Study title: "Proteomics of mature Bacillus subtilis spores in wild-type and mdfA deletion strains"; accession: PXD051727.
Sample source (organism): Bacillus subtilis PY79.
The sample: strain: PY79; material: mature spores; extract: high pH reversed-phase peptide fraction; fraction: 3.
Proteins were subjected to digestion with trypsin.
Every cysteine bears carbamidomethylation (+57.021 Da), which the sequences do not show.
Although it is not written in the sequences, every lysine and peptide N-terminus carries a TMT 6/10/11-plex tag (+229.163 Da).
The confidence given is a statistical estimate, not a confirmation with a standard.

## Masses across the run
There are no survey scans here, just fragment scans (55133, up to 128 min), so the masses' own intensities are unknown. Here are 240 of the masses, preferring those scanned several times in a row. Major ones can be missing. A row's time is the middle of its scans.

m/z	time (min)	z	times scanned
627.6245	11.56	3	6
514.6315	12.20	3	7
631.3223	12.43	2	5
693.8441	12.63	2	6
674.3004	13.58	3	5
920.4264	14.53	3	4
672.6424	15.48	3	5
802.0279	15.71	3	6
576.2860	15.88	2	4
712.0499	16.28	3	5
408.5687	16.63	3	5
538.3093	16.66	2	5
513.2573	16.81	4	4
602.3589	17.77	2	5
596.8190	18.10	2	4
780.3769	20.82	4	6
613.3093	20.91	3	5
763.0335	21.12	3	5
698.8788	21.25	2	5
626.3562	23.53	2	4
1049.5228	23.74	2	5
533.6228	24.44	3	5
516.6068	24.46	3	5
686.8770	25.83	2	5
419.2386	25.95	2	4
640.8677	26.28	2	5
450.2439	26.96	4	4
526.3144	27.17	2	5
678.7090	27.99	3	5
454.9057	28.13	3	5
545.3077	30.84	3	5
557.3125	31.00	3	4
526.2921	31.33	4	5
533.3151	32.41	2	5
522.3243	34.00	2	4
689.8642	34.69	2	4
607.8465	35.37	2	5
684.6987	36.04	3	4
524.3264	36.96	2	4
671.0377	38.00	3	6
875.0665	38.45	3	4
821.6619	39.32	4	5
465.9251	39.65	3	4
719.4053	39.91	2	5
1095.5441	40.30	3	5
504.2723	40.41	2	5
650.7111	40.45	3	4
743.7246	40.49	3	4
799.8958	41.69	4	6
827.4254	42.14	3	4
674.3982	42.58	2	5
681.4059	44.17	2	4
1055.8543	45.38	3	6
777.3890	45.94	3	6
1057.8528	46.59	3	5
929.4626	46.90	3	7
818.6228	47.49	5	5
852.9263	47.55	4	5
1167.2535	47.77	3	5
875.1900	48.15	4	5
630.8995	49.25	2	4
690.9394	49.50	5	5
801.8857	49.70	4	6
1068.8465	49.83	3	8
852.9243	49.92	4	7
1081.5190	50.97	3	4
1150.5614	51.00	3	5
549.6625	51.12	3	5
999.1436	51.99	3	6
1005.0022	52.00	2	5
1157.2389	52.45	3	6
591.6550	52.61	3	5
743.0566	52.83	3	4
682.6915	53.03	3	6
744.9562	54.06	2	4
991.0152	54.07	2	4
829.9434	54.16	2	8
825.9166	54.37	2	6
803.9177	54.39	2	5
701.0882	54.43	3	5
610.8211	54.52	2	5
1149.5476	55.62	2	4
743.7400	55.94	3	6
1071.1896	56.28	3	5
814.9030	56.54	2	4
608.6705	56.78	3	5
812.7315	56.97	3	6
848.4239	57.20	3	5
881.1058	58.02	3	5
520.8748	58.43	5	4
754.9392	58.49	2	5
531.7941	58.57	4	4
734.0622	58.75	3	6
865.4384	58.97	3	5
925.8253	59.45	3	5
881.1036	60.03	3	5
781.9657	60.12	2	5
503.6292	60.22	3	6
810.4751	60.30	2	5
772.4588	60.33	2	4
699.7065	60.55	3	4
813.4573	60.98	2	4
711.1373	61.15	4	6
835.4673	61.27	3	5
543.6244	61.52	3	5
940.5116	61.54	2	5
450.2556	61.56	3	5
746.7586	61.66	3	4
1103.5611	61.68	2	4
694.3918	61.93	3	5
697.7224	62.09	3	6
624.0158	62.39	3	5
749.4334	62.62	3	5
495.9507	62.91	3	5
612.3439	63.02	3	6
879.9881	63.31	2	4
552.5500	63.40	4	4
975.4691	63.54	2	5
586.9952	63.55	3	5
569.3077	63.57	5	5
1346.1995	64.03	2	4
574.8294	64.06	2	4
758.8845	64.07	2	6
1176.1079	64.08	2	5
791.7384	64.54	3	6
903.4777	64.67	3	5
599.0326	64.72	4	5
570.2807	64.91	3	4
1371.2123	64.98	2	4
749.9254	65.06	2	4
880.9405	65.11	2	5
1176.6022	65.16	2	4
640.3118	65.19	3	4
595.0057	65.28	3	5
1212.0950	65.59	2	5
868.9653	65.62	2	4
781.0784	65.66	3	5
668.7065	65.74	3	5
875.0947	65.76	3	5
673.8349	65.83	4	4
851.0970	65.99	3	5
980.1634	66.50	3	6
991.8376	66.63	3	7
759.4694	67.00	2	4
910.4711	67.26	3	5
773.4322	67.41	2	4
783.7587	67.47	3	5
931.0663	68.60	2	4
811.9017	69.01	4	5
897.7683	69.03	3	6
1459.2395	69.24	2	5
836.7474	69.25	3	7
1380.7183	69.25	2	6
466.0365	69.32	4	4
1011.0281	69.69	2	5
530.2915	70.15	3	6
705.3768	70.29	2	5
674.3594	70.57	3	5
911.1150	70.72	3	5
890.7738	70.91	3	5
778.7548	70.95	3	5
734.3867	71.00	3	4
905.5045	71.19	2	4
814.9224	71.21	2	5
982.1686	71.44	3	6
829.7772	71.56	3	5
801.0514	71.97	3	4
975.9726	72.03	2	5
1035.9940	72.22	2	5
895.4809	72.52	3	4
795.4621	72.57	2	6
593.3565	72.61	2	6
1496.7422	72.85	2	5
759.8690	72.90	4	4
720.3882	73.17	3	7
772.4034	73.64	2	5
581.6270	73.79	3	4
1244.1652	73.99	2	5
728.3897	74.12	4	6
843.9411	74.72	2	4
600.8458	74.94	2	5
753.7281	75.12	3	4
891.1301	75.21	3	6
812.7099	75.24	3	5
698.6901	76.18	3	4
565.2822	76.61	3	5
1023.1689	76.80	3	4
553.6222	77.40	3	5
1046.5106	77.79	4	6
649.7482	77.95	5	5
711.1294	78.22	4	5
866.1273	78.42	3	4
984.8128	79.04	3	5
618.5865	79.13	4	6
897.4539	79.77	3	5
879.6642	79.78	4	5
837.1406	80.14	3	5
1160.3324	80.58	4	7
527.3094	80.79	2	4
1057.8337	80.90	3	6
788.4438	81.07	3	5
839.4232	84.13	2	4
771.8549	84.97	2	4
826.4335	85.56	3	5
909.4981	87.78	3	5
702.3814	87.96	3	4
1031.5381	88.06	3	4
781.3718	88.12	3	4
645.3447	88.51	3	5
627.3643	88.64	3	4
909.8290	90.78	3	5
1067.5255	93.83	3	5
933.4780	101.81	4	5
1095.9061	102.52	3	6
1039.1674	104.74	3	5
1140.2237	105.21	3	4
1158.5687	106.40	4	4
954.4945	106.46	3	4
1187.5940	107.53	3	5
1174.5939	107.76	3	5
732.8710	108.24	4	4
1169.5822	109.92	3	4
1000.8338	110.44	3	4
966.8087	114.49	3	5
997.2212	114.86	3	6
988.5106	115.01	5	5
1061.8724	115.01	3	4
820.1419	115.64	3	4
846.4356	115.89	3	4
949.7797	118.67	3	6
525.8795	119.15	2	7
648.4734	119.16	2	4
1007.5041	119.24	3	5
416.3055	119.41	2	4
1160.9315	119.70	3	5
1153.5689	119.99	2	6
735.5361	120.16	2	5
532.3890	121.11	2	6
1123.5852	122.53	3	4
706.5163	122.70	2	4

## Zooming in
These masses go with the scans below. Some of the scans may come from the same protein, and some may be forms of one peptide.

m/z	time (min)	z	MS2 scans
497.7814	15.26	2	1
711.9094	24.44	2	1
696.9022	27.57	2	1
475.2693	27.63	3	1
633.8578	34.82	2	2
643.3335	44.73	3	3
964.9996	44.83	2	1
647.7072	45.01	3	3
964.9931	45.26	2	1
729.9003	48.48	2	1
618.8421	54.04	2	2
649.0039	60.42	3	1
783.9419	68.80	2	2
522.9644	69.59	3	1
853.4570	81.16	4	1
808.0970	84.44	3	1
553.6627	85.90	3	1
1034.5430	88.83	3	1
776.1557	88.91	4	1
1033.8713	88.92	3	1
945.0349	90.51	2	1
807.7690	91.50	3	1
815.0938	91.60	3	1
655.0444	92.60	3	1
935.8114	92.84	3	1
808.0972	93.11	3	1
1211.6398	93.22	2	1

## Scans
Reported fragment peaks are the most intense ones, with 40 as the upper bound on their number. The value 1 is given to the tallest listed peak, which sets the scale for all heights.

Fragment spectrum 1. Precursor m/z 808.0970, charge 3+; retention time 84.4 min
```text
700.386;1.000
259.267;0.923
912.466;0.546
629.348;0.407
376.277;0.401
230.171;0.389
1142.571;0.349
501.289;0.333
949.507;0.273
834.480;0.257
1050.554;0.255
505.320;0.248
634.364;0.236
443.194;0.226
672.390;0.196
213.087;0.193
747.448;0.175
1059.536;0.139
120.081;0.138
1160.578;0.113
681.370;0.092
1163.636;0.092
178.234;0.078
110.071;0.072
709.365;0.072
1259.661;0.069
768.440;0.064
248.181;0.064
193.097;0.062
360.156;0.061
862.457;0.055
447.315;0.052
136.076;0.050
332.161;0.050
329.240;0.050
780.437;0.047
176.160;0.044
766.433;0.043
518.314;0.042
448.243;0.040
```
Putative peptide: VGDQAPDFTVLTN[Deamidated]SLEEK
Conf.: 0.99
Source protein: Thiol peroxidase (tpx, P80864)
Peak identities: 120.081 -> immonium F, 213.087 -> internal PD, 230.171 -> tag ion, 329.240 -> b1, 360.156 -> internal PDF, 376.277 -> y1, 501.289 -> b3, 505.320 -> y2, 629.348 -> b4, 634.364 -> y3, 672.390 -> a5, 700.386 -> b5, 747.448 -> y4, 834.480 -> y5, 912.466 -> b7, 949.507 -> y6, 1050.554 -> y7, 1059.536 -> b8, 1142.571 -> b9-H2O, 1160.578 -> b9, 1163.636 -> y8, 1259.661 -> b10

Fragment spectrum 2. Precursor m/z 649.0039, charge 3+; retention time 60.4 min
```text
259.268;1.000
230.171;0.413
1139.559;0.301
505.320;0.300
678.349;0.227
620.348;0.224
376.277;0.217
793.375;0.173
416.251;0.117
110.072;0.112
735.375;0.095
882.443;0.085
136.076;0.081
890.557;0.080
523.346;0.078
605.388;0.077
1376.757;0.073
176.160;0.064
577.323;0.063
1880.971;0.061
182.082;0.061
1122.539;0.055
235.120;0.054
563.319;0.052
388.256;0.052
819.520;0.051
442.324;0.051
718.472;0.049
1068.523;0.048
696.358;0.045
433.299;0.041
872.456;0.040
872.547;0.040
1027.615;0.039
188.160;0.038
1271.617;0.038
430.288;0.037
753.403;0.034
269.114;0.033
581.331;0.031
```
Putative peptide: SLM[Oxidation]AN[Deamidated]TELDSNFK
Conf.: 0.25
Also possible: SLM[Oxidation]ANTELDSN[Deamidated]FK, probability 0.10; anything else, probability 0.65
Same sequence; the site is what is uncertain.
Source protein: Uncharacterized protein YtzH (ytzH, O32066), if the peptide is right
Peak identities under the best match: 230.171 -> tag ion, 376.277 -> y1, 430.288 -> b2, 523.346 -> y2, 577.323 -> b3

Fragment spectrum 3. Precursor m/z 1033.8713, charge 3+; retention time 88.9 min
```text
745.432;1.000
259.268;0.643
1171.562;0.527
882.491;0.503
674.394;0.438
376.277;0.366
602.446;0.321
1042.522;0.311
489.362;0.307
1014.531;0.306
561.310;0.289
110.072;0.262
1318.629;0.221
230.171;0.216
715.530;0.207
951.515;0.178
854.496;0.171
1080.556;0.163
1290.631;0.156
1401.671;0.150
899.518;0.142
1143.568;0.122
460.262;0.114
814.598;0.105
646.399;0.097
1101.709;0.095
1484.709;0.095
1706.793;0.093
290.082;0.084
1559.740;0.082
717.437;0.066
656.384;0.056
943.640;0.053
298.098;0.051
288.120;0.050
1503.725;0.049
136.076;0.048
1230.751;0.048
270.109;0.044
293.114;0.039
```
Putative peptide: TETIAHCEFTTGEYEGTEVILLK
Conf.: 0.99
Source protein: 5'-methylthioadenosine/S-adenosylhomocysteine nucleosidase (mtnN, O32028)
Peak identities: 110.072 -> immonium H, 136.076 -> immonium Y, 230.171 -> tag ion, 270.109 -> internal TGE-H2O, 288.120 -> internal TGE, 290.082 -> internal CE, 293.114 -> internal EY, 298.098 -> internal HC, 376.277 -> y1, 460.262 -> b2, 489.362 -> y2, 561.310 -> b3, 602.446 -> y3, 646.399 -> a4, 656.384 -> b4-H2O, 674.394 -> b4, 715.530 -> y4, 717.437 -> a5, 745.432 -> b5, 814.598 -> y5, 854.496 -> a6, 882.491 -> b6, 943.640 -> y6, 1014.531 -> a7, 1042.522 -> b7, 1101.709 -> y8, 1143.568 -> a8, 1171.562 -> b8, 1230.751 -> y9, 1290.631 -> a9, 1318.629 -> b9, 1401.671 -> b10-H2O, 1559.740 -> b12-H2O, 1706.793 -> b13

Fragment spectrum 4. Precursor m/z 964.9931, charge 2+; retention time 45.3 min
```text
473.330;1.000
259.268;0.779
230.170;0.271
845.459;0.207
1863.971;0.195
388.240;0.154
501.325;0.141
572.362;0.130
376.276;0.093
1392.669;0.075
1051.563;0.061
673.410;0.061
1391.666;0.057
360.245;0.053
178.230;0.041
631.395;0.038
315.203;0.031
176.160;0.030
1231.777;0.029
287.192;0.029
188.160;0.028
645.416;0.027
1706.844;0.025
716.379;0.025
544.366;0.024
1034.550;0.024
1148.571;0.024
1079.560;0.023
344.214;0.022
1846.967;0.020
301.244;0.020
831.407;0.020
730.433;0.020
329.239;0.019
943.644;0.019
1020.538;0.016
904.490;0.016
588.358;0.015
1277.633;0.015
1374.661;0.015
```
Putative peptide: GTIATGDSFM[Oxidation]NDPK isolated at M+1
Conf.: 0.90
Also possible: GTIATGDSFM[Oxidation]N[Deamidated]DPK, probability 0.10
Either deamidation, or the instrument picked a heavier isotope.
Source protein: 5'-methylthioadenosine/S-adenosylhomocysteine nucleosidase (mtnN, O32028)
Peak identities under the best match: 230.170 -> tag ion, 287.192 -> b1, 360.245 -> a2, 376.276 -> y1, 388.240 -> b2, 473.330 -> y2, 501.325 -> b3, 544.366 -> a4, 572.362 -> b4, 588.358 -> y3, 645.416 -> a5, 673.410 -> b5, 730.433 -> b6, 845.459 -> b7, 1051.563 -> a9, 1079.560 -> b9, 1391.666 -> b12-CH4SO, 1392.669 -> b12-CH4SO M+1

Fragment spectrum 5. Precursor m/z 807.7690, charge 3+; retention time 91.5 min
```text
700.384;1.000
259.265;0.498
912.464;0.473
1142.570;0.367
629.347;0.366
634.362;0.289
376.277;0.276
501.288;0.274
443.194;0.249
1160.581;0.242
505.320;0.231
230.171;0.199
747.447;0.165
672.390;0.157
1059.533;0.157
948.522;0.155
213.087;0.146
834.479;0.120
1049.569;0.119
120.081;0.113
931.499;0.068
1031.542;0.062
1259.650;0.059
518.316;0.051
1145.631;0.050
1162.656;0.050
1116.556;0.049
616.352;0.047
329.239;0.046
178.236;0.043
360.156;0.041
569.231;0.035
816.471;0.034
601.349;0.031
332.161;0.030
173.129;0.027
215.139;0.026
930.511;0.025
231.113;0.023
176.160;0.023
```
Relative to scan 1, this peptide measures about 0.98 Da lighter. Recurring here: scan 1's b8, b9, b10, y1, y2, y3, y4 and y5. Moved by the same mass: that scan's y6 to 948.522, y7 to 1049.569, y8 to 1162.656.
Putative peptide: VGDQAPDFTVLTNSLEEK
Conf.: 0.99
Source protein: Thiol peroxidase (tpx, P80864)
Peak identities: 120.081 -> immonium F, 213.087 -> internal PD, 215.139 -> internal LT, 230.171 -> tag ion, 329.239 -> b1, 360.156 -> internal PDF, 376.277 -> y1, 501.288 -> b3, 505.320 -> y2, 601.349 -> a4, 616.352 -> y3-H2O, 629.347 -> b4, 634.362 -> y3, 672.390 -> a5, 700.384 -> b5, 747.447 -> y4, 816.471 -> y5-H2O, 834.479 -> y5, 912.464 -> b7, 930.511 -> y6-H2O, 931.499 -> y6-NH3, 948.522 -> y6, 1031.542 -> a8, 1049.569 -> y7, 1059.533 -> b8, 1142.570 -> b9-H2O, 1145.631 -> y8-NH3, 1160.581 -> b9, 1162.656 -> y8, 1259.650 -> b10

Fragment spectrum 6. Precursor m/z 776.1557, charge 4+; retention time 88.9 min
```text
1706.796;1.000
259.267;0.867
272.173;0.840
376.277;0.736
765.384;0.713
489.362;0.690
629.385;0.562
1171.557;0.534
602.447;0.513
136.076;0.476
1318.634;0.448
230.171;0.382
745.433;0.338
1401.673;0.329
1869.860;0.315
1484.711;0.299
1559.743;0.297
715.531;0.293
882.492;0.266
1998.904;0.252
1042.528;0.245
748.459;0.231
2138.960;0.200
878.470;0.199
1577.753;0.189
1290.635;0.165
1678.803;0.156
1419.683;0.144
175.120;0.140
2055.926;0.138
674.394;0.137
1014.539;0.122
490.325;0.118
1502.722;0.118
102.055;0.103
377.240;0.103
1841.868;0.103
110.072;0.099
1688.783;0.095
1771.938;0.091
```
Putative peptide: TETIAHCEFTTGEYEGTEVILLK isolated at M+2
Conf.: 0.99
Source protein: 5'-methylthioadenosine/S-adenosylhomocysteine nucleosidase (mtnN, O32028)
Peak identities: 102.055 -> immonium E, 110.072 -> immonium H, 136.076 -> immonium Y, 230.171 -> tag ion, 376.277 -> y1, 489.362 -> y2, 602.447 -> y3, 674.394 -> b4, 715.531 -> y4, 745.433 -> b5, 882.492 -> b6, 1042.528 -> b7, 1171.557 -> b8, 1290.635 -> a9, 1318.634 -> b9, 1401.673 -> b10-H2O, 1419.683 -> b10, 1502.722 -> b11-H2O, 1559.743 -> b12-H2O, 1577.753 -> b12, 1678.803 -> a13, 1688.783 -> b13-H2O, 1706.796 -> b13, 1841.868 -> a14, 1869.860 -> b14, 1998.904 -> b15, 2055.926 -> b16, 2138.960 -> b17-H2O

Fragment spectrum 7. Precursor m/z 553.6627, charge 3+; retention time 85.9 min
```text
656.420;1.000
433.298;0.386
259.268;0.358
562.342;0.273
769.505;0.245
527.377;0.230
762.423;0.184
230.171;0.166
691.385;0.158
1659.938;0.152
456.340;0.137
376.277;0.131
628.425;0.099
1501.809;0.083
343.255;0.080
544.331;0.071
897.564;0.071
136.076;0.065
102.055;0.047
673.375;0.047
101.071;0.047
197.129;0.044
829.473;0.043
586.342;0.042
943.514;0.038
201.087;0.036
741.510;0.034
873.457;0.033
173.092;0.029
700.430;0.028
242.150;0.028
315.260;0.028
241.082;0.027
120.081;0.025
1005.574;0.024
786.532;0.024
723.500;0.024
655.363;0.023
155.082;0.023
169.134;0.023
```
Putative peptide: LLAEIQAEEGK
Conf.: 0.99
Source protein: Dipicolinate synthase subunit A (dpaA, Q04809)
Peak identities: 101.071 -> immonium Q, 102.055 -> immonium E, 173.092 -> internal AE-CO, 201.087 -> internal AE, 230.171 -> tag ion, 242.150 -> internal IQ, 315.260 -> a1, 343.255 -> b1, 376.277 -> y1, 433.298 -> y2, 456.340 -> b2, 527.377 -> b3, 544.331 -> y3-H2O, 562.342 -> y3, 628.425 -> a4, 656.420 -> b4, 673.375 -> y4-H2O, 691.385 -> y4, 741.510 -> a5, 762.423 -> y5, 769.505 -> b5, 873.457 -> y6-NH3, 897.564 -> b6

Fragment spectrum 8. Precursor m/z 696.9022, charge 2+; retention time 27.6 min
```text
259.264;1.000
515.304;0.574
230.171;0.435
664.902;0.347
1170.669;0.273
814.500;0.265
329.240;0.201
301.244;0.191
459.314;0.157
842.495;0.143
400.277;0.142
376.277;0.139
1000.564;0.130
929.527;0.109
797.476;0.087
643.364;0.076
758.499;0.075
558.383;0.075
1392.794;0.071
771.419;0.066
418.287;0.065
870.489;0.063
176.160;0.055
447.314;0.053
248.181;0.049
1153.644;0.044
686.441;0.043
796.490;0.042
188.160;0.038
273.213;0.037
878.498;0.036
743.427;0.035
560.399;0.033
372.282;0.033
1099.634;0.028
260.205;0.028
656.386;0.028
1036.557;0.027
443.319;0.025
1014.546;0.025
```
Putative peptide: VAN[Deamidated]QQVM[Oxidation]K
Conf.: 0.99
Source protein: Large ribosomal subunit protein bL20 (rplT, P55873)
Peak identities: 230.171 -> tag ion, 301.244 -> a1, 329.240 -> b1, 372.282 -> a2, 376.277 -> y1, 400.277 -> b2, 459.314 -> y2-CH4SO, 515.304 -> b3, 558.383 -> y3-CH4SO, 643.364 -> b4, 664.902 -> p-CH4SO^2, 686.441 -> y4-CH4SO, 743.427 -> a5, 771.419 -> b5, 814.500 -> y5-CH4SO, 842.495 -> a6, 870.489 -> b6, 878.498 -> y5, 929.527 -> y6-CH4SO, 1000.564 -> y7-CH4SO, 1392.794 -> p

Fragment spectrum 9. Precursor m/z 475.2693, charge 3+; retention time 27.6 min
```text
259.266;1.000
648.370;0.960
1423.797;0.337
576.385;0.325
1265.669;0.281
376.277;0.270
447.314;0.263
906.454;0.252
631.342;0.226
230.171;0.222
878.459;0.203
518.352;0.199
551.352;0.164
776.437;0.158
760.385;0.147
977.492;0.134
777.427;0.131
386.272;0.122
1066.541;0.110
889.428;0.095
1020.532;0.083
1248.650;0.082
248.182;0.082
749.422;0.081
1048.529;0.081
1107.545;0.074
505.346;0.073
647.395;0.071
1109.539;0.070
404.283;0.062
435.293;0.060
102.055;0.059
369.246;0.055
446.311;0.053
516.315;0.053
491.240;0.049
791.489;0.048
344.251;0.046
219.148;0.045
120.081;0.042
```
Putative peptide: RFN[Deamidated]EEAAK
Conf.: 0.99
Source protein: Thiol peroxidase (tpx, P80864)
Peak identities: 102.055 -> immonium E, 120.081 -> immonium F, 230.171 -> tag ion, 376.277 -> y1, 386.272 -> b1, 447.314 -> y2, 505.346 -> a2, 516.315 -> b2-NH3, 518.352 -> y3, 631.342 -> b3-NH3, 647.395 -> y4, 648.370 -> b3, 760.385 -> b4-NH3, 776.437 -> y5, 878.459 -> a5, 889.428 -> b5-NH3, 906.454 -> b5, 977.492 -> b6, 1020.532 -> y7-H2O, 1048.529 -> b7, 1423.797 -> p

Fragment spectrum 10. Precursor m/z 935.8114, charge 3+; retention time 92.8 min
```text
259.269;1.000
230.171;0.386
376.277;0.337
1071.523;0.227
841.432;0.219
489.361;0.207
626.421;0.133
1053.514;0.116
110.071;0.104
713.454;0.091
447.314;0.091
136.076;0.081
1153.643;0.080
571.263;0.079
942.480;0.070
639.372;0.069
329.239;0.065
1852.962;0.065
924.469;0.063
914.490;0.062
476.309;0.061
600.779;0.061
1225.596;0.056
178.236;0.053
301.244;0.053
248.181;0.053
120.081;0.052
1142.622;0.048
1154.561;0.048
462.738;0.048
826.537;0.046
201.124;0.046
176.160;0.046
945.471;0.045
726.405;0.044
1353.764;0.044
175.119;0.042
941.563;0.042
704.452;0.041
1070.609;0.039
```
Putative peptide: VFYSDTEM[Oxidation]AVTVM[Oxidation]EDLSHLK
Conf.: 0.99
Source protein: Methylthioribose kinase (mtnK, O31663)
Peak identities: 110.071 -> immonium H, 120.081 -> immonium F, 136.076 -> immonium Y, 201.124 -> internal VT, 230.171 -> tag ion, 301.244 -> a1, 329.239 -> b1, 376.277 -> y1, 476.309 -> b2, 489.361 -> y2, 626.421 -> y3, 639.372 -> b3, 713.454 -> y4, 726.405 -> b4, 826.537 -> y5, 841.432 -> b5, 914.490 -> a6, 924.469 -> b6-H2O, 941.563 -> y6, 942.480 -> b6, 1053.514 -> b7-H2O, 1070.609 -> y7, 1071.523 -> b7, 1153.643 -> y8-CH4SO, 1154.561 -> b8-CH4SO, 1225.596 -> b9-CH4SO, 1353.764 -> y10-CH4SO

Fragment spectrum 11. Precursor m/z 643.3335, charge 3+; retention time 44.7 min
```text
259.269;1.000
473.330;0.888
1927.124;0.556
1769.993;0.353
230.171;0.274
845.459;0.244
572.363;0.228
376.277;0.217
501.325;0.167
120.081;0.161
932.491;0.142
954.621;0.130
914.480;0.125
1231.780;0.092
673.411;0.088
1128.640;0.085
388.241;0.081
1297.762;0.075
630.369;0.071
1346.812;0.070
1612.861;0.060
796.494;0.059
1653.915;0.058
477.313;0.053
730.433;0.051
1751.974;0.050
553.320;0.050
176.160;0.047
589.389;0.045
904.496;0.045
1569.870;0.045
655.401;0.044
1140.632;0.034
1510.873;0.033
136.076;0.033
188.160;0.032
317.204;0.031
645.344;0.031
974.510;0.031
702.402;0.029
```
Putative peptide: GTIATGDSFM[Oxidation]NDPK
Conf.: 0.99
Source protein: 5'-methylthioadenosine/S-adenosylhomocysteine nucleosidase (mtnN, O32028)
Peak identities: 120.081 -> immonium F, 230.171 -> tag ion, 376.277 -> y1, 388.241 -> b2, 473.330 -> y2, 501.325 -> b3, 572.363 -> b4, 655.401 -> b5-H2O, 673.411 -> b5, 702.402 -> y4, 730.433 -> b6, 845.459 -> b7, 904.496 -> a8, 914.480 -> b8-H2O, 932.491 -> b8

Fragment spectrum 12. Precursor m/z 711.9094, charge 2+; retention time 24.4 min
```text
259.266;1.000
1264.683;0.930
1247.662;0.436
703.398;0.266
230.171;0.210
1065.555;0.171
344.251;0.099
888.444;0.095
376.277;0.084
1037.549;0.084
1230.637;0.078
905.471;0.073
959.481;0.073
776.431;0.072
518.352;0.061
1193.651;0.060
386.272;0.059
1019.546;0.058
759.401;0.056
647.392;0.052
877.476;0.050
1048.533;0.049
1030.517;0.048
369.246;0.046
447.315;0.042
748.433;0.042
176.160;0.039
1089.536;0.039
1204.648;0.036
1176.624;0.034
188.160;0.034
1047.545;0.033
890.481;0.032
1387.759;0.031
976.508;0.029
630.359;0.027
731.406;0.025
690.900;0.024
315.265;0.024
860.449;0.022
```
Relative to scan 9, this peptide measures about 0.98 Da lighter. Shared peaks include scan 9's b1, y1, y2 and y3. Moved by the same mass: scan 9's b5 to 905.471, b6 to 976.508, b7 to 1047.545.
Putative peptide: RFNEEAAK
Conf.: 0.98
Source protein: Thiol peroxidase (tpx, P80864)
Peak identities: 230.171 -> tag ion, 376.277 -> y1, 386.272 -> b1, 447.315 -> y2, 518.352 -> y3, 630.359 -> b3-NH3, 703.398 -> p-NH3^2, 748.433 -> a4, 759.401 -> b4-NH3, 776.431 -> b4, 877.476 -> a5, 888.444 -> b5-NH3, 890.481 -> y6, 905.471 -> b5, 959.481 -> b6-NH3, 976.508 -> b6, 1019.546 -> y7-H2O, 1030.517 -> b7-NH3, 1037.549 -> y7, 1047.545 -> b7

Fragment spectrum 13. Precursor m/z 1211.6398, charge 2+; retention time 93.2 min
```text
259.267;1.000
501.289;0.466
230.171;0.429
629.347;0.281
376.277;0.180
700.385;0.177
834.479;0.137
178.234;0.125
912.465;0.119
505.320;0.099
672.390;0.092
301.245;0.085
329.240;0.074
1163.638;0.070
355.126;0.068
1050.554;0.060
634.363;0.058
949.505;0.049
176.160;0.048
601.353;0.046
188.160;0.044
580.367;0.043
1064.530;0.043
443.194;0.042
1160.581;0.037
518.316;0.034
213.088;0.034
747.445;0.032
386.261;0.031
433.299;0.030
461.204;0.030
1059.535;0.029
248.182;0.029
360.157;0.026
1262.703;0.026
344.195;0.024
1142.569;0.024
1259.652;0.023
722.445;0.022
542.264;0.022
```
The same neutral mass as scan 1, in a different charge state, but 9 min later. The peaks in common include that scan's y1, y2, y3, y4, y5, y6, y7 and y8.
Putative peptide: VGDQAPDFTVLTN[Deamidated]SLEEK
Conf.: 0.99
Source protein: Thiol peroxidase (tpx, P80864)
Peak identities: 213.088 -> internal PD, 230.171 -> tag ion, 301.245 -> a1, 329.240 -> b1, 360.157 -> internal PDF, 376.277 -> y1, 386.261 -> b2, 461.204 -> internal PDFT, 501.289 -> b3, 505.320 -> y2, 601.353 -> a4, 629.347 -> b4, 634.363 -> y3, 672.390 -> a5, 700.385 -> b5, 747.445 -> y4, 834.479 -> y5, 912.465 -> b7, 949.505 -> y6, 1050.554 -> y7, 1059.535 -> b8, 1142.569 -> b9-H2O, 1160.581 -> b9, 1163.638 -> y8, 1259.652 -> b10, 1262.703 -> y9

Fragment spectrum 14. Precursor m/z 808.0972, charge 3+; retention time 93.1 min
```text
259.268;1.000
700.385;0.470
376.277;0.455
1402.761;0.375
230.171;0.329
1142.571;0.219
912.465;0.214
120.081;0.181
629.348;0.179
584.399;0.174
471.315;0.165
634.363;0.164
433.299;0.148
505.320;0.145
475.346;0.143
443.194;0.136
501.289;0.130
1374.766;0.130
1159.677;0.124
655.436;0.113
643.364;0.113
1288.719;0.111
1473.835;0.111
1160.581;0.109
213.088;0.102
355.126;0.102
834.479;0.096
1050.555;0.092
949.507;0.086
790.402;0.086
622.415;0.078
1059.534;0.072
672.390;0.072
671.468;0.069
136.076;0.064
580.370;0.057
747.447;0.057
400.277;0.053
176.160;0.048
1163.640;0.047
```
Same precursor as scan 1, but 9 min later. Shared peaks include that scan's y1, y2, y3, y4, y5, y6, y7 and y8.
Putative peptide: VGDQAPDFTVLTN[Deamidated]SLEEK
Conf.: 0.99
Source protein: Thiol peroxidase (tpx, P80864)
Peak identities: 120.081 -> immonium F, 213.088 -> internal PD, 230.171 -> tag ion, 376.277 -> y1, 501.289 -> b3, 505.320 -> y2, 629.348 -> b4, 634.363 -> y3, 672.390 -> a5, 700.385 -> b5, 747.447 -> y4, 834.479 -> y5, 912.465 -> b7, 949.507 -> y6, 1050.555 -> y7, 1059.534 -> b8, 1142.571 -> b9-H2O, 1160.581 -> b9, 1163.640 -> y8

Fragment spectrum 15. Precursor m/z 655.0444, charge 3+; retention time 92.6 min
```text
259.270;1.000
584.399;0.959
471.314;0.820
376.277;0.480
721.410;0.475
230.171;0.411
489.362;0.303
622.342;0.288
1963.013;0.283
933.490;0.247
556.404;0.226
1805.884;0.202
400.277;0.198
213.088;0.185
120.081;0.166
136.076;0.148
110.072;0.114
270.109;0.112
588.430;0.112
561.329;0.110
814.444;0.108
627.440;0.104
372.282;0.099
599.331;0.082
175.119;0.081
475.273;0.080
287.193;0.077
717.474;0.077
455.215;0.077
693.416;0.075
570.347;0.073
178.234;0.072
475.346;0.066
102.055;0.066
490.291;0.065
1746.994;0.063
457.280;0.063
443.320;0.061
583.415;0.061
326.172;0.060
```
Putative peptide: ASSFVPDIEAEVIK
Conf.: 0.99
Source protein: Uncharacterized carboxylesterase nap (nap, P96688)
Peak identities: 102.055 -> immonium E, 120.081 -> immonium F, 230.171 -> tag ion, 326.172 -> internal PDI, 376.277 -> y1, 455.215 -> internal PDIE, 475.273 -> b3, 489.362 -> y2, 588.430 -> y3, 622.342 -> b4, 693.416 -> a5, 717.474 -> y4, 721.410 -> b5, 933.490 -> b7

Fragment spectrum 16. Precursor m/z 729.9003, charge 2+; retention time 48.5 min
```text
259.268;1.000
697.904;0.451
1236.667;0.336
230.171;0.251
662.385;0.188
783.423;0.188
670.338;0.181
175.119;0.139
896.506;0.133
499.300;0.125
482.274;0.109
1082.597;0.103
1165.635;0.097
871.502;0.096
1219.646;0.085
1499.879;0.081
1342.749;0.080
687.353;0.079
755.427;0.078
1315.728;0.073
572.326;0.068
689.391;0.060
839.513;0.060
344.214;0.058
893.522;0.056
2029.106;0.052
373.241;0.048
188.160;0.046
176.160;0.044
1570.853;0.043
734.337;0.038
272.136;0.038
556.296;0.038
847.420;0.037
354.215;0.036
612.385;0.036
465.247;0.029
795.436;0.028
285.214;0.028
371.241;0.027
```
Putative peptide: M[Oxidation]NENIIPLNR
Conf.: 0.90
Source protein: Uncharacterized protein YurS (yurS, O32160)
Peak identities: 175.119 -> y1, 230.171 -> tag ion, 272.136 -> y2-NH3, 482.274 -> y4-NH3, 499.300 -> y4, 556.296 -> b3-CH4SO, 612.385 -> y5, 670.338 -> b4-CH4SO, 697.904 -> p-CH4SO^2, 734.337 -> b4, 783.423 -> b5-CH4SO, 839.513 -> y7, 847.420 -> b5, 896.506 -> b6-CH4SO, 1082.597 -> y9
Probable co-eluting peptide: NLDDGKVDSVSVQPVR (3+), giving 371.241 -> y3, 572.326 -> b3, 687.353 -> b4, 871.502 -> y8, 1315.728 -> b8, 1499.879 -> y12

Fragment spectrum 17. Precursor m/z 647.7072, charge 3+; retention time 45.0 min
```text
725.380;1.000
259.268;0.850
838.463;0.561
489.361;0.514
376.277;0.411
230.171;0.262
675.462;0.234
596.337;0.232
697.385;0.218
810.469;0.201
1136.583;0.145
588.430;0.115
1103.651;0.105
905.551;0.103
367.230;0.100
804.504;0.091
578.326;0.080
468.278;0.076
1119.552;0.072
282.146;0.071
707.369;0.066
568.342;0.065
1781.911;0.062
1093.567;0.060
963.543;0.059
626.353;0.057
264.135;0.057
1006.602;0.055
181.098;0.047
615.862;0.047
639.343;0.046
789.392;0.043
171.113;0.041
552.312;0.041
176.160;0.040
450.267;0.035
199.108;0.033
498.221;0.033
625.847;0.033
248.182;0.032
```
Putative peptide: HTQEIPTTESVIK
Conf.: 0.50
Also possible: HTQELPTTESVIK, probability 0.50
I/L variants: identical fragment masses.
Source protein: Uncharacterized protein YurS (yurS, O32160)
Peak identities under the best match: 171.113 -> internal PT-CO, 181.098 -> internal PT-H2O, 199.108 -> internal PT, 230.171 -> tag ion, 367.230 -> b1, 376.277 -> y1, 450.267 -> b2-H2O, 468.278 -> b2, 489.361 -> y2, 568.342 -> a3, 578.326 -> b3-H2O, 588.430 -> y3, 596.337 -> b3, 675.462 -> y4, 697.385 -> a4, 707.369 -> b4-H2O, 725.380 -> b4, 804.504 -> y5, 810.469 -> a5, 838.463 -> b5, 905.551 -> y6, 1006.602 -> y7, 1103.651 -> y8

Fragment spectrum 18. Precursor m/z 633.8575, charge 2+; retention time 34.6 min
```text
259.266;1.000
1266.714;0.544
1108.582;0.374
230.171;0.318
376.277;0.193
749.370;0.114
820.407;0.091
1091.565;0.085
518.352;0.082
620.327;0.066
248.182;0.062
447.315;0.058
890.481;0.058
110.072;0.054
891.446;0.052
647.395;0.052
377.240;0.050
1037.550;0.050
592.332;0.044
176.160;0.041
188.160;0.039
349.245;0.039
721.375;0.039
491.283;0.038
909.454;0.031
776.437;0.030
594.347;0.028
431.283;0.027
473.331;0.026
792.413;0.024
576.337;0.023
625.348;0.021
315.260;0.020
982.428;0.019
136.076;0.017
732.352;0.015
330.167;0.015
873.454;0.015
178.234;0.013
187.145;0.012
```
Compared with scan 12, the neutral mass is about 156.10 Da lighter. Shared peaks include that scan's y1, y2, y3 and y6. Moved by the same mass: scan 12's b4 to 620.327 (b3 here), b5 to 749.370 (b4 here), b6 to 820.407 (b5 here), b7 to 891.446 (b6 here).
Putative peptide: FNEEAAK
Conf.: 0.99
Source protein: Thiol peroxidase (tpx, P80864)
Peak identities: 230.171 -> tag ion, 349.245 -> a1, 376.277 -> y1, 377.240 -> b1, 447.315 -> y2, 491.283 -> b2, 518.352 -> y3, 592.332 -> a3, 620.327 -> b3, 625.348 -> p-NH3^2, 647.395 -> y4, 721.375 -> a4, 749.370 -> b4, 776.437 -> y5, 792.413 -> a5, 820.407 -> b5, 873.454 -> y6-NH3, 890.481 -> y6, 891.446 -> b6, 1266.714 -> p

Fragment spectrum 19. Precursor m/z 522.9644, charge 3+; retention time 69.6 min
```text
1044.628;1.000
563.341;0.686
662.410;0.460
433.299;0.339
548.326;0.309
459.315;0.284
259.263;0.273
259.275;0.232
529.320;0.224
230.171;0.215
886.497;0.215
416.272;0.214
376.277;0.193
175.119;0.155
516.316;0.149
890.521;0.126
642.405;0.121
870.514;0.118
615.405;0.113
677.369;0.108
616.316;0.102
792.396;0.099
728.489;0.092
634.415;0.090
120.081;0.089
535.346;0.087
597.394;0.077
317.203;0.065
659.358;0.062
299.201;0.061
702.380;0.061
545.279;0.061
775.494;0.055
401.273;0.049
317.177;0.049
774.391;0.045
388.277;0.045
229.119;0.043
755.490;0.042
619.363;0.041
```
Putative peptide: SVFVLDEN[Deamidated]GK
Conf.: 0.99
Source protein: Thiol peroxidase (tpx, P80864)
Peak identities: 120.081 -> immonium F, 229.119 -> internal LD, 230.171 -> tag ion, 317.203 -> b1, 376.277 -> y1, 388.277 -> a2, 416.272 -> b2, 433.299 -> y2, 535.346 -> a3, 548.326 -> y3, 563.341 -> b3, 634.415 -> a4, 659.358 -> y4-H2O, 662.410 -> b4, 677.369 -> y4, 774.391 -> y5-H2O, 775.494 -> b5, 792.396 -> y5, 890.521 -> b6

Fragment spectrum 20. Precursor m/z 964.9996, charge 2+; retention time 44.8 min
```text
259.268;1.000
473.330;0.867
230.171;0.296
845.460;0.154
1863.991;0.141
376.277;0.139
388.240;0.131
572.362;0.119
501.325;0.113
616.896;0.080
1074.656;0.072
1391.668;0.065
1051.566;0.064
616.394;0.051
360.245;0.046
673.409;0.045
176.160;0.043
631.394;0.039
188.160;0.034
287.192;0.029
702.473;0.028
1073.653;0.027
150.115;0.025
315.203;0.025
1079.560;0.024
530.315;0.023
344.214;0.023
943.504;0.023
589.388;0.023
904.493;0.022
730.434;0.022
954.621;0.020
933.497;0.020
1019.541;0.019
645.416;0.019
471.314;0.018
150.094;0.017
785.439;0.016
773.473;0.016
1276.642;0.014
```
Putative peptide: GTIATGDSFM[Oxidation]NDPK isolated at M+1
Conf.: 0.99
Source protein: 5'-methylthioadenosine/S-adenosylhomocysteine nucleosidase (mtnN, O32028)
Peak identities: 230.171 -> tag ion, 287.192 -> b1, 360.245 -> a2, 376.277 -> y1, 388.240 -> b2, 473.330 -> y2, 501.325 -> b3, 572.362 -> b4, 645.416 -> a5, 673.409 -> b5, 730.434 -> b6, 785.439 -> y5-CH4SO, 845.460 -> b7, 1019.541 -> y7-CH4SO, 1051.566 -> a9, 1079.560 -> b9, 1276.642 -> b11-CH4SO, 1391.668 -> b12-CH4SO

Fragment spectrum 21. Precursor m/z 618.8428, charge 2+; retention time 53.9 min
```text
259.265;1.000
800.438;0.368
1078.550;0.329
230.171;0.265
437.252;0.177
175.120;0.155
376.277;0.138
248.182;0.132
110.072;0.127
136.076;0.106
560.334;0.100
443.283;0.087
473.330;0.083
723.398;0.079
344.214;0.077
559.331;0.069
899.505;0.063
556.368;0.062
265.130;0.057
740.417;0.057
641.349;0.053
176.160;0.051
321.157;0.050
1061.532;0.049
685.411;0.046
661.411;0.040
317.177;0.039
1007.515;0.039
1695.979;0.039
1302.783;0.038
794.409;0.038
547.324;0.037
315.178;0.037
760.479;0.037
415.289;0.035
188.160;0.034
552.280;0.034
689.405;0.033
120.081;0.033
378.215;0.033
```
Putative peptide: NVLEDVYR
Conf.: 0.99
Source protein: Uncharacterized protein YtzH (ytzH, O32066)
Peak identities: 136.076 -> immonium Y, 175.120 -> y1, 230.171 -> tag ion, 321.157 -> y2-NH3, 344.214 -> b1, 415.289 -> a2, 437.252 -> y3, 443.283 -> b2, 552.280 -> y4, 556.368 -> b3, 685.411 -> b4, 794.409 -> y6, 800.438 -> b5, 899.505 -> b6

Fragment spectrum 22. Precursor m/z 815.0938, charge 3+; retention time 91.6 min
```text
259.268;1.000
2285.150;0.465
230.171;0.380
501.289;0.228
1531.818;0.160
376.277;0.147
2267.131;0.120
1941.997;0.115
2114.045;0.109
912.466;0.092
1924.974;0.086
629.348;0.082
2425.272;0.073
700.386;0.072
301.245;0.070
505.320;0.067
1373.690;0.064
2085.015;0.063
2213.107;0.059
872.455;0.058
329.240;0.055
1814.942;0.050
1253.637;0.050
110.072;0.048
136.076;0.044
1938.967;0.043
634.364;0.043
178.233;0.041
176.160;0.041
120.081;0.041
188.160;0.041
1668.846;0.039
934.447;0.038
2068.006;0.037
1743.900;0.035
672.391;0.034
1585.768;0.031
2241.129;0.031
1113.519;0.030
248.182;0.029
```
Putative peptide: VGDQAPDFTVLTNSLEEK + a sodium ion in place of a proton (+21.982 Da) (site open)
Conf.: 0.40
Also possible: anything else, probability 0.60
Source protein: Thiol peroxidase (tpx, P80864), if the peptide is right
Peak identities: 120.081 -> immonium F, 230.171 -> tag ion, 301.245 -> a1, 329.240 -> b1, 376.277 -> y1, 501.289 -> b3, 505.320 -> y2, 629.348 -> b4, 634.364 -> y3, 672.391 -> a5, 700.386 -> b5, 872.455 -> y13^2, 934.447 -> b7, 1743.900 -> y13, 1814.942 -> y14, 1924.974 -> y15-H2O, 1938.967 -> b16, 2068.006 -> b17

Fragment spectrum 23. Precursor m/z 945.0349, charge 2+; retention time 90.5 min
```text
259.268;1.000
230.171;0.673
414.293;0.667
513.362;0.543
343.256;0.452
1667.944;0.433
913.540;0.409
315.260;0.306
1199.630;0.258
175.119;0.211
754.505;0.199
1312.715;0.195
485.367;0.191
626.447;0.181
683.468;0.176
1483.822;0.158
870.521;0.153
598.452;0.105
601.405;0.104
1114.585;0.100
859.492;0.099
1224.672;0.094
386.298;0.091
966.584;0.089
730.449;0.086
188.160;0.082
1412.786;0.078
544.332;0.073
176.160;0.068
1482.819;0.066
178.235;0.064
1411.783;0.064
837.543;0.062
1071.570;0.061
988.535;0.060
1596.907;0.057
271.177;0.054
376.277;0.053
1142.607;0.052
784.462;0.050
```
Putative peptide: LAVIGAM[Oxidation]EEEVTILR
Conf.: 0.99
Source protein: 5'-methylthioadenosine/S-adenosylhomocysteine nucleosidase (mtnN, O32028)
Peak identities: 175.119 -> y1, 230.171 -> tag ion, 271.177 -> y2-NH3, 315.260 -> a1, 343.256 -> b1, 386.298 -> a2, 414.293 -> b2, 485.367 -> a3, 513.362 -> b3, 598.452 -> a4, 601.405 -> y5, 626.447 -> b4, 683.468 -> b5, 730.449 -> y6, 754.505 -> b6, 837.543 -> b7-CH4SO, 859.492 -> y7, 966.584 -> b8-CH4SO, 988.535 -> y8, 1071.570 -> y9-CH4SO, 1142.607 -> y10-CH4SO, 1199.630 -> y11-CH4SO, 1224.672 -> b10-CH4SO, 1312.715 -> y12-CH4SO, 1411.783 -> y13-CH4SO, 1412.786 -> y13-CH4SO M+1, 1482.819 -> y14-CH4SO

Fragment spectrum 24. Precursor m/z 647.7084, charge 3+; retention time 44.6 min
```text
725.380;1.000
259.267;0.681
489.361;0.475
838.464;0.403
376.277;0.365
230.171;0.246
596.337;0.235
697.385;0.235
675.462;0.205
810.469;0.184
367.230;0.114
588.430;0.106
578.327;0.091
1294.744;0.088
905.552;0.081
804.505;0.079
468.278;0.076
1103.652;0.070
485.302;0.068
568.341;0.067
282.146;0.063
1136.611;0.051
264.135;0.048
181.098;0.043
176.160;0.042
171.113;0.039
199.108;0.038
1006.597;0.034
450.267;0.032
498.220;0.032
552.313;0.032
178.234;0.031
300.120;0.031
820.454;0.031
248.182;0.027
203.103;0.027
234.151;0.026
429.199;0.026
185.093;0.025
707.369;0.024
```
Putative peptide: HTQEIPTTESVIK
Conf.: 0.50
Also possible: HTQELPTTESVIK, probability 0.50
I/L variants: identical fragment masses.
Source protein: Uncharacterized protein YurS (yurS, O32160)
Peak identities under the best match: 171.113 -> internal PT-CO, 181.098 -> internal PT-H2O, 185.093 -> internal TT-H2O, 199.108 -> internal PT, 203.103 -> internal TT, 230.171 -> tag ion, 367.230 -> b1, 376.277 -> y1, 429.199 -> internal PTTE, 450.267 -> b2-H2O, 468.278 -> b2, 489.361 -> y2, 568.341 -> a3, 578.327 -> b3-H2O, 588.430 -> y3, 596.337 -> b3, 675.462 -> y4, 697.385 -> a4, 707.369 -> b4-H2O, 725.380 -> b4, 804.505 -> y5, 810.469 -> a5, 820.454 -> b5-H2O, 838.464 -> b5, 905.552 -> y6, 1006.597 -> y7, 1103.652 -> y8

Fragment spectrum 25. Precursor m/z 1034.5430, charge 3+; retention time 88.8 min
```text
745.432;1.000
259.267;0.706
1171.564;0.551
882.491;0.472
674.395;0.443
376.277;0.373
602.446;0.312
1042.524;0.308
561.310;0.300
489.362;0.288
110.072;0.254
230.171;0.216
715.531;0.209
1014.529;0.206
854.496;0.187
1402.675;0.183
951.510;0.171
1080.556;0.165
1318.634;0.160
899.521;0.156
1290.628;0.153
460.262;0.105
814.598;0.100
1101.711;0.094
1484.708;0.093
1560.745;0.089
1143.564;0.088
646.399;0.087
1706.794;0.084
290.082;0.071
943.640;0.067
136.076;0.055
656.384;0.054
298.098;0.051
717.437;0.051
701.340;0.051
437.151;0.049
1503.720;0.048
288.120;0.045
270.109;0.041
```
Putative peptide: TETIAHCEFTTGEYEGTEVILLK isolated at M+2
Conf.: 0.99
Source protein: 5'-methylthioadenosine/S-adenosylhomocysteine nucleosidase (mtnN, O32028)
Peak identities: 110.072 -> immonium H, 136.076 -> immonium Y, 230.171 -> tag ion, 270.109 -> internal TGE-H2O, 288.120 -> internal TGE, 290.082 -> internal CE, 298.098 -> internal HC, 376.277 -> y1, 437.151 -> internal CEF, 460.262 -> b2, 489.362 -> y2, 561.310 -> b3, 602.446 -> y3, 646.399 -> a4, 656.384 -> b4-H2O, 674.395 -> b4, 701.340 -> b10-H2O^2, 715.531 -> y4, 717.437 -> a5, 745.432 -> b5, 814.598 -> y5, 854.496 -> a6, 882.491 -> b6, 943.640 -> y6, 1014.529 -> a7, 1042.524 -> b7, 1101.711 -> y8, 1143.564 -> a8, 1171.564 -> b8, 1318.634 -> b9, 1706.794 -> b13

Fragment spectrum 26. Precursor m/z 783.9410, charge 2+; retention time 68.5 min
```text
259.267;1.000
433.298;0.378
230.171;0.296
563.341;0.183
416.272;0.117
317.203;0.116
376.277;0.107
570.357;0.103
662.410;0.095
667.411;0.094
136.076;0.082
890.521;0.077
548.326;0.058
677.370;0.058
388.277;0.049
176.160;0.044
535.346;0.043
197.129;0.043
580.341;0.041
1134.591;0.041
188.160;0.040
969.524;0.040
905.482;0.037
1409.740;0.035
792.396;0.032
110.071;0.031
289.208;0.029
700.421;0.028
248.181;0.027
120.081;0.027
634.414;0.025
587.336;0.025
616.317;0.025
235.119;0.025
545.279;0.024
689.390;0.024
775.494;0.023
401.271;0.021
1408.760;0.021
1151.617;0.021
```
The same neutral mass as scan 19, at another charge. Shared peaks include scan 19's b4, b5, b6, y1, y2, y3, y4 and y5.
Putative peptide: SVFVLDEN[Deamidated]GK
Conf.: 0.99
Source protein: Thiol peroxidase (tpx, P80864)
Peak identities: 120.081 -> immonium F, 230.171 -> tag ion, 289.208 -> a1, 317.203 -> b1, 376.277 -> y1, 388.277 -> a2, 416.272 -> b2, 433.298 -> y2, 535.346 -> a3, 548.326 -> y3, 563.341 -> b3, 634.414 -> a4, 662.410 -> b4, 677.370 -> y4, 775.494 -> b5, 792.396 -> y5, 890.521 -> b6, 905.482 -> y6, 1134.591 -> b8, 1151.617 -> y8

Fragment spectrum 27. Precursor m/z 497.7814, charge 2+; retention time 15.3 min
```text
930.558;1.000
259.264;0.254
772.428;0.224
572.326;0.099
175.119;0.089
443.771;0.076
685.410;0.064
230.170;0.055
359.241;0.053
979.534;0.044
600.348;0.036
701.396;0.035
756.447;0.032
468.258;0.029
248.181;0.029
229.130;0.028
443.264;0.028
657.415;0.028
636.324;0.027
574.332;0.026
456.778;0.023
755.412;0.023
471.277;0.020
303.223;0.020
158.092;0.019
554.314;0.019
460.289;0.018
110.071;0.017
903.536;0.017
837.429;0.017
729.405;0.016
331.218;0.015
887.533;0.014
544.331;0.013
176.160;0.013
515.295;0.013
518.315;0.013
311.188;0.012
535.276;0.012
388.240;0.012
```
Putative peptide: TGM[Oxidation]TIAR
Conf.: 0.90
Source protein: Dipicolinate synthase subunit A (dpaA, Q04809)
Peak identities: 158.092 -> y1-NH3, 175.119 -> y1, 229.130 -> y2-NH3, 230.170 -> tag ion, 303.223 -> a1, 331.218 -> b1, 359.241 -> y3, 388.240 -> b2, 443.264 -> y4-NH3, 460.289 -> y4, 471.277 -> b3-CH4SO, 535.276 -> b3, 572.326 -> b4-CH4SO, 600.348 -> y6-CH4SO, 636.324 -> b4, 685.410 -> b5-CH4SO, 756.447 -> b6-CH4SO

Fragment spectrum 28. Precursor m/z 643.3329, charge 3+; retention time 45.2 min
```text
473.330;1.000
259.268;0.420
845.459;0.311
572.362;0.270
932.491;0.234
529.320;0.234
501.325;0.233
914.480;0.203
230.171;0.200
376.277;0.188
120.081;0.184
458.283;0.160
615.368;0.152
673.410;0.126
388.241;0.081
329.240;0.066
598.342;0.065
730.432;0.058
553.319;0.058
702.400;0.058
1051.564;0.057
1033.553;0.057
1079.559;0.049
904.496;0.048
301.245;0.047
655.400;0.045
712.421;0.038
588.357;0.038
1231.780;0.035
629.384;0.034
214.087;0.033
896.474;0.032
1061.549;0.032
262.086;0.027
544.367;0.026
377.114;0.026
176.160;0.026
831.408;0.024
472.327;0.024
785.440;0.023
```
Same precursor as scan 11 and at about the same time. Shared peaks include scan 11's b4, b5, b6, b7, b8, y1, y2 and y4.
Putative peptide: GTIATGDSFM[Oxidation]NDPK
Conf.: 0.99
Source protein: 5'-methylthioadenosine/S-adenosylhomocysteine nucleosidase (mtnN, O32028)
Peak identities: 120.081 -> immonium F, 230.171 -> tag ion, 262.086 -> internal M[Oxidation]N, 376.277 -> y1, 377.114 -> internal M[Oxidation]ND, 388.241 -> b2, 473.330 -> y2, 501.325 -> b3, 544.367 -> a4, 572.362 -> b4, 588.357 -> y3, 655.400 -> b5-H2O, 673.410 -> b5, 702.400 -> y4, 712.421 -> b6-H2O, 730.432 -> b6, 785.440 -> y5-CH4SO, 845.459 -> b7, 904.496 -> a8, 914.480 -> b8-H2O, 932.491 -> b8, 1051.564 -> a9, 1061.549 -> b9-H2O, 1079.559 -> b9

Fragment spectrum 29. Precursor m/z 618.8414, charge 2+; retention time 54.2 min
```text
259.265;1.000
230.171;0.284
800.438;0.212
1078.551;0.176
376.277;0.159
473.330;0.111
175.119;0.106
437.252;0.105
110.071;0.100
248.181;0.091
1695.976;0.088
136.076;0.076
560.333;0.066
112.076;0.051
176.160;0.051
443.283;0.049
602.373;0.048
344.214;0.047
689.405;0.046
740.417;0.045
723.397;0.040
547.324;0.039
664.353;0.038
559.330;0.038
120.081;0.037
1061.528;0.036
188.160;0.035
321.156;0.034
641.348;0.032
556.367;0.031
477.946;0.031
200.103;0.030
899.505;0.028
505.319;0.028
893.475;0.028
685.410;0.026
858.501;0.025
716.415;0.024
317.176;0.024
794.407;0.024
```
Same precursor as scan 21 and at about the same time. The peaks in common include that scan's b2, b3, b4, b5, b6, y1, y3 and y6.
Putative peptide: NVLEDVYR
Conf.: 0.99
Source protein: Uncharacterized protein YtzH (ytzH, O32066)
Peak identities: 136.076 -> immonium Y, 175.119 -> y1, 230.171 -> tag ion, 321.156 -> y2-NH3, 344.214 -> b1, 437.252 -> y3, 443.283 -> b2, 556.367 -> b3, 685.410 -> b4, 794.407 -> y6, 800.438 -> b5, 893.475 -> y7, 899.505 -> b6

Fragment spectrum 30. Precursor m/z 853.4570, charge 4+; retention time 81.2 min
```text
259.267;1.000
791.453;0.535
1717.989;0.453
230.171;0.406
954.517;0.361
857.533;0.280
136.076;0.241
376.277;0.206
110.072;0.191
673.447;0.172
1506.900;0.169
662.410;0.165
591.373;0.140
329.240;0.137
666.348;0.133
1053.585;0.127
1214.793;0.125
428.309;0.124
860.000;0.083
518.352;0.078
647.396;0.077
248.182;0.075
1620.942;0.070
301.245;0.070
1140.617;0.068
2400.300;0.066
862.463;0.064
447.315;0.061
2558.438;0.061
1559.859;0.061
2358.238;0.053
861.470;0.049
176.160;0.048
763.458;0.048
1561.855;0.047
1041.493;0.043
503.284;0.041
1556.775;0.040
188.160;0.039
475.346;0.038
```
Putative peptide: VVYAEYVSEATN[Deamidated]HPNYEKPIEAAK
Conf.: 0.80
Also possible: VVYAEYVSEATNHPN[Deamidated]YEKPIEAAK, probability 0.05; VVYAEYVSEATNHPNYEKPIEAAK isolated at M+1, probability 0.05
Source protein: Thiol peroxidase (tpx, P80864)
Peak identities under the best match: 110.072 -> immonium H, 136.076 -> immonium Y, 230.171 -> tag ion, 301.245 -> a1, 329.240 -> b1, 376.277 -> y1, 428.309 -> b2, 447.315 -> y2, 518.352 -> y3, 591.373 -> b3, 647.396 -> y4, 662.410 -> b4, 763.458 -> a5, 791.453 -> b5, 857.533 -> y6, 861.470 -> internal PNYEK, 954.517 -> b6, 1053.585 -> b7, 1140.617 -> b8, 1214.793 -> y7, 1506.900 -> y9, 1556.775 -> b12, 1620.942 -> y10, 1717.989 -> y11, 2358.238 -> y17

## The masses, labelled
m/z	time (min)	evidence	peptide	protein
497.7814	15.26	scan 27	TGM[Oxidation]TIAR	dpaA
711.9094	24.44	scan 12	RFNEEAAK	tpx
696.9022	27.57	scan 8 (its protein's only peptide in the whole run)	VAN[Deamidated]QQVM[Oxidation]K	rplT (rests on one peptide)
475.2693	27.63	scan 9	RFN[Deamidated]EEAAK	tpx
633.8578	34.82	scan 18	FNEEAAK	tpx
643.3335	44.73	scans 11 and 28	GTIATGDSFM[Oxidation]NDPK	mtnN
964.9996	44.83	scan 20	GTIATGDSFM[Oxidation]NDPK isolated at M+1	mtnN
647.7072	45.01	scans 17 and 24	HTQEIPTTESVIK (I or L uncertain)	yurS
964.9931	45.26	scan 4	GTIATGDSFM[Oxidation]NDPK isolated at M+1	mtnN
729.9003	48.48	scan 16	M[Oxidation]NENIIPLNR	yurS
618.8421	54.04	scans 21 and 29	NVLEDVYR	ytzH
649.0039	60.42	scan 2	SLM[Oxidation]AN[Deamidated]TELDSNFK (only a guess)	ytzH, if the peptide is right
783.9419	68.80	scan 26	SVFVLDEN[Deamidated]GK	tpx
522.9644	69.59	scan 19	SVFVLDEN[Deamidated]GK	tpx
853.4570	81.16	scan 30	VVYAEYVSEATN[Deamidated]HPNYEKPIEAAK (modification uncertain)	tpx
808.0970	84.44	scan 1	VGDQAPDFTVLTN[Deamidated]SLEEK	tpx
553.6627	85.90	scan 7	LLAEIQAEEGK	dpaA
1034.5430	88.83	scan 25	TETIAHCEFTTGEYEGTEVILLK isolated at M+2	mtnN
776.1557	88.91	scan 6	TETIAHCEFTTGEYEGTEVILLK isolated at M+2	mtnN
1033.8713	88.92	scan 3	TETIAHCEFTTGEYEGTEVILLK	mtnN
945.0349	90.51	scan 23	LAVIGAM[Oxidation]EEEVTILR	mtnN
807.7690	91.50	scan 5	VGDQAPDFTVLTNSLEEK	tpx
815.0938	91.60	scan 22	VGDQAPDFTVLTNSLEEK with a sodium ion in place of a proton (+21.982 Da) (unlocalised) (only a guess)	tpx, if the peptide is right
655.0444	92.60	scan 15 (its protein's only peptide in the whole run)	ASSFVPDIEAEVIK	nap (rests on one peptide)
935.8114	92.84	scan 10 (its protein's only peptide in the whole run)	VFYSDTEM[Oxidation]AVTVM[Oxidation]EDLSHLK	mtnK (rests on one peptide)
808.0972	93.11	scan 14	VGDQAPDFTVLTN[Deamidated]SLEEK	tpx
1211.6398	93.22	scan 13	VGDQAPDFTVLTN[Deamidated]SLEEK	tpx

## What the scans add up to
- Scans 1, 5, 9, 12, 13, 14, 18, 19, 26 and 30: 5 peptides of Thiol peroxidase (tpx, P80864). These scans cover residues 20-37, 66-73 and 130-163 of its 167 residues. Scan 22 may belong here too.
- Scans 3, 4, 6, 11, 20, 23, 25 and 28: 3 peptides of 5'-methylthioadenosine/S-adenosylhomocysteine nucleosidase (mtnN, O32028). These scans cover residues 3-17, 25-47 and 144-157 of its 231 residues.
- Scans 7 and 27: 2 peptides of Dipicolinate synthase subunit A (dpaA, Q04809). These scans cover residues 165-171 and 287-297 of its 297 residues.
- Scans 16, 17 and 24: 2 peptides of Uncharacterized protein YurS (yurS, O32160). These scans cover residues 1-23 of its 91 residues.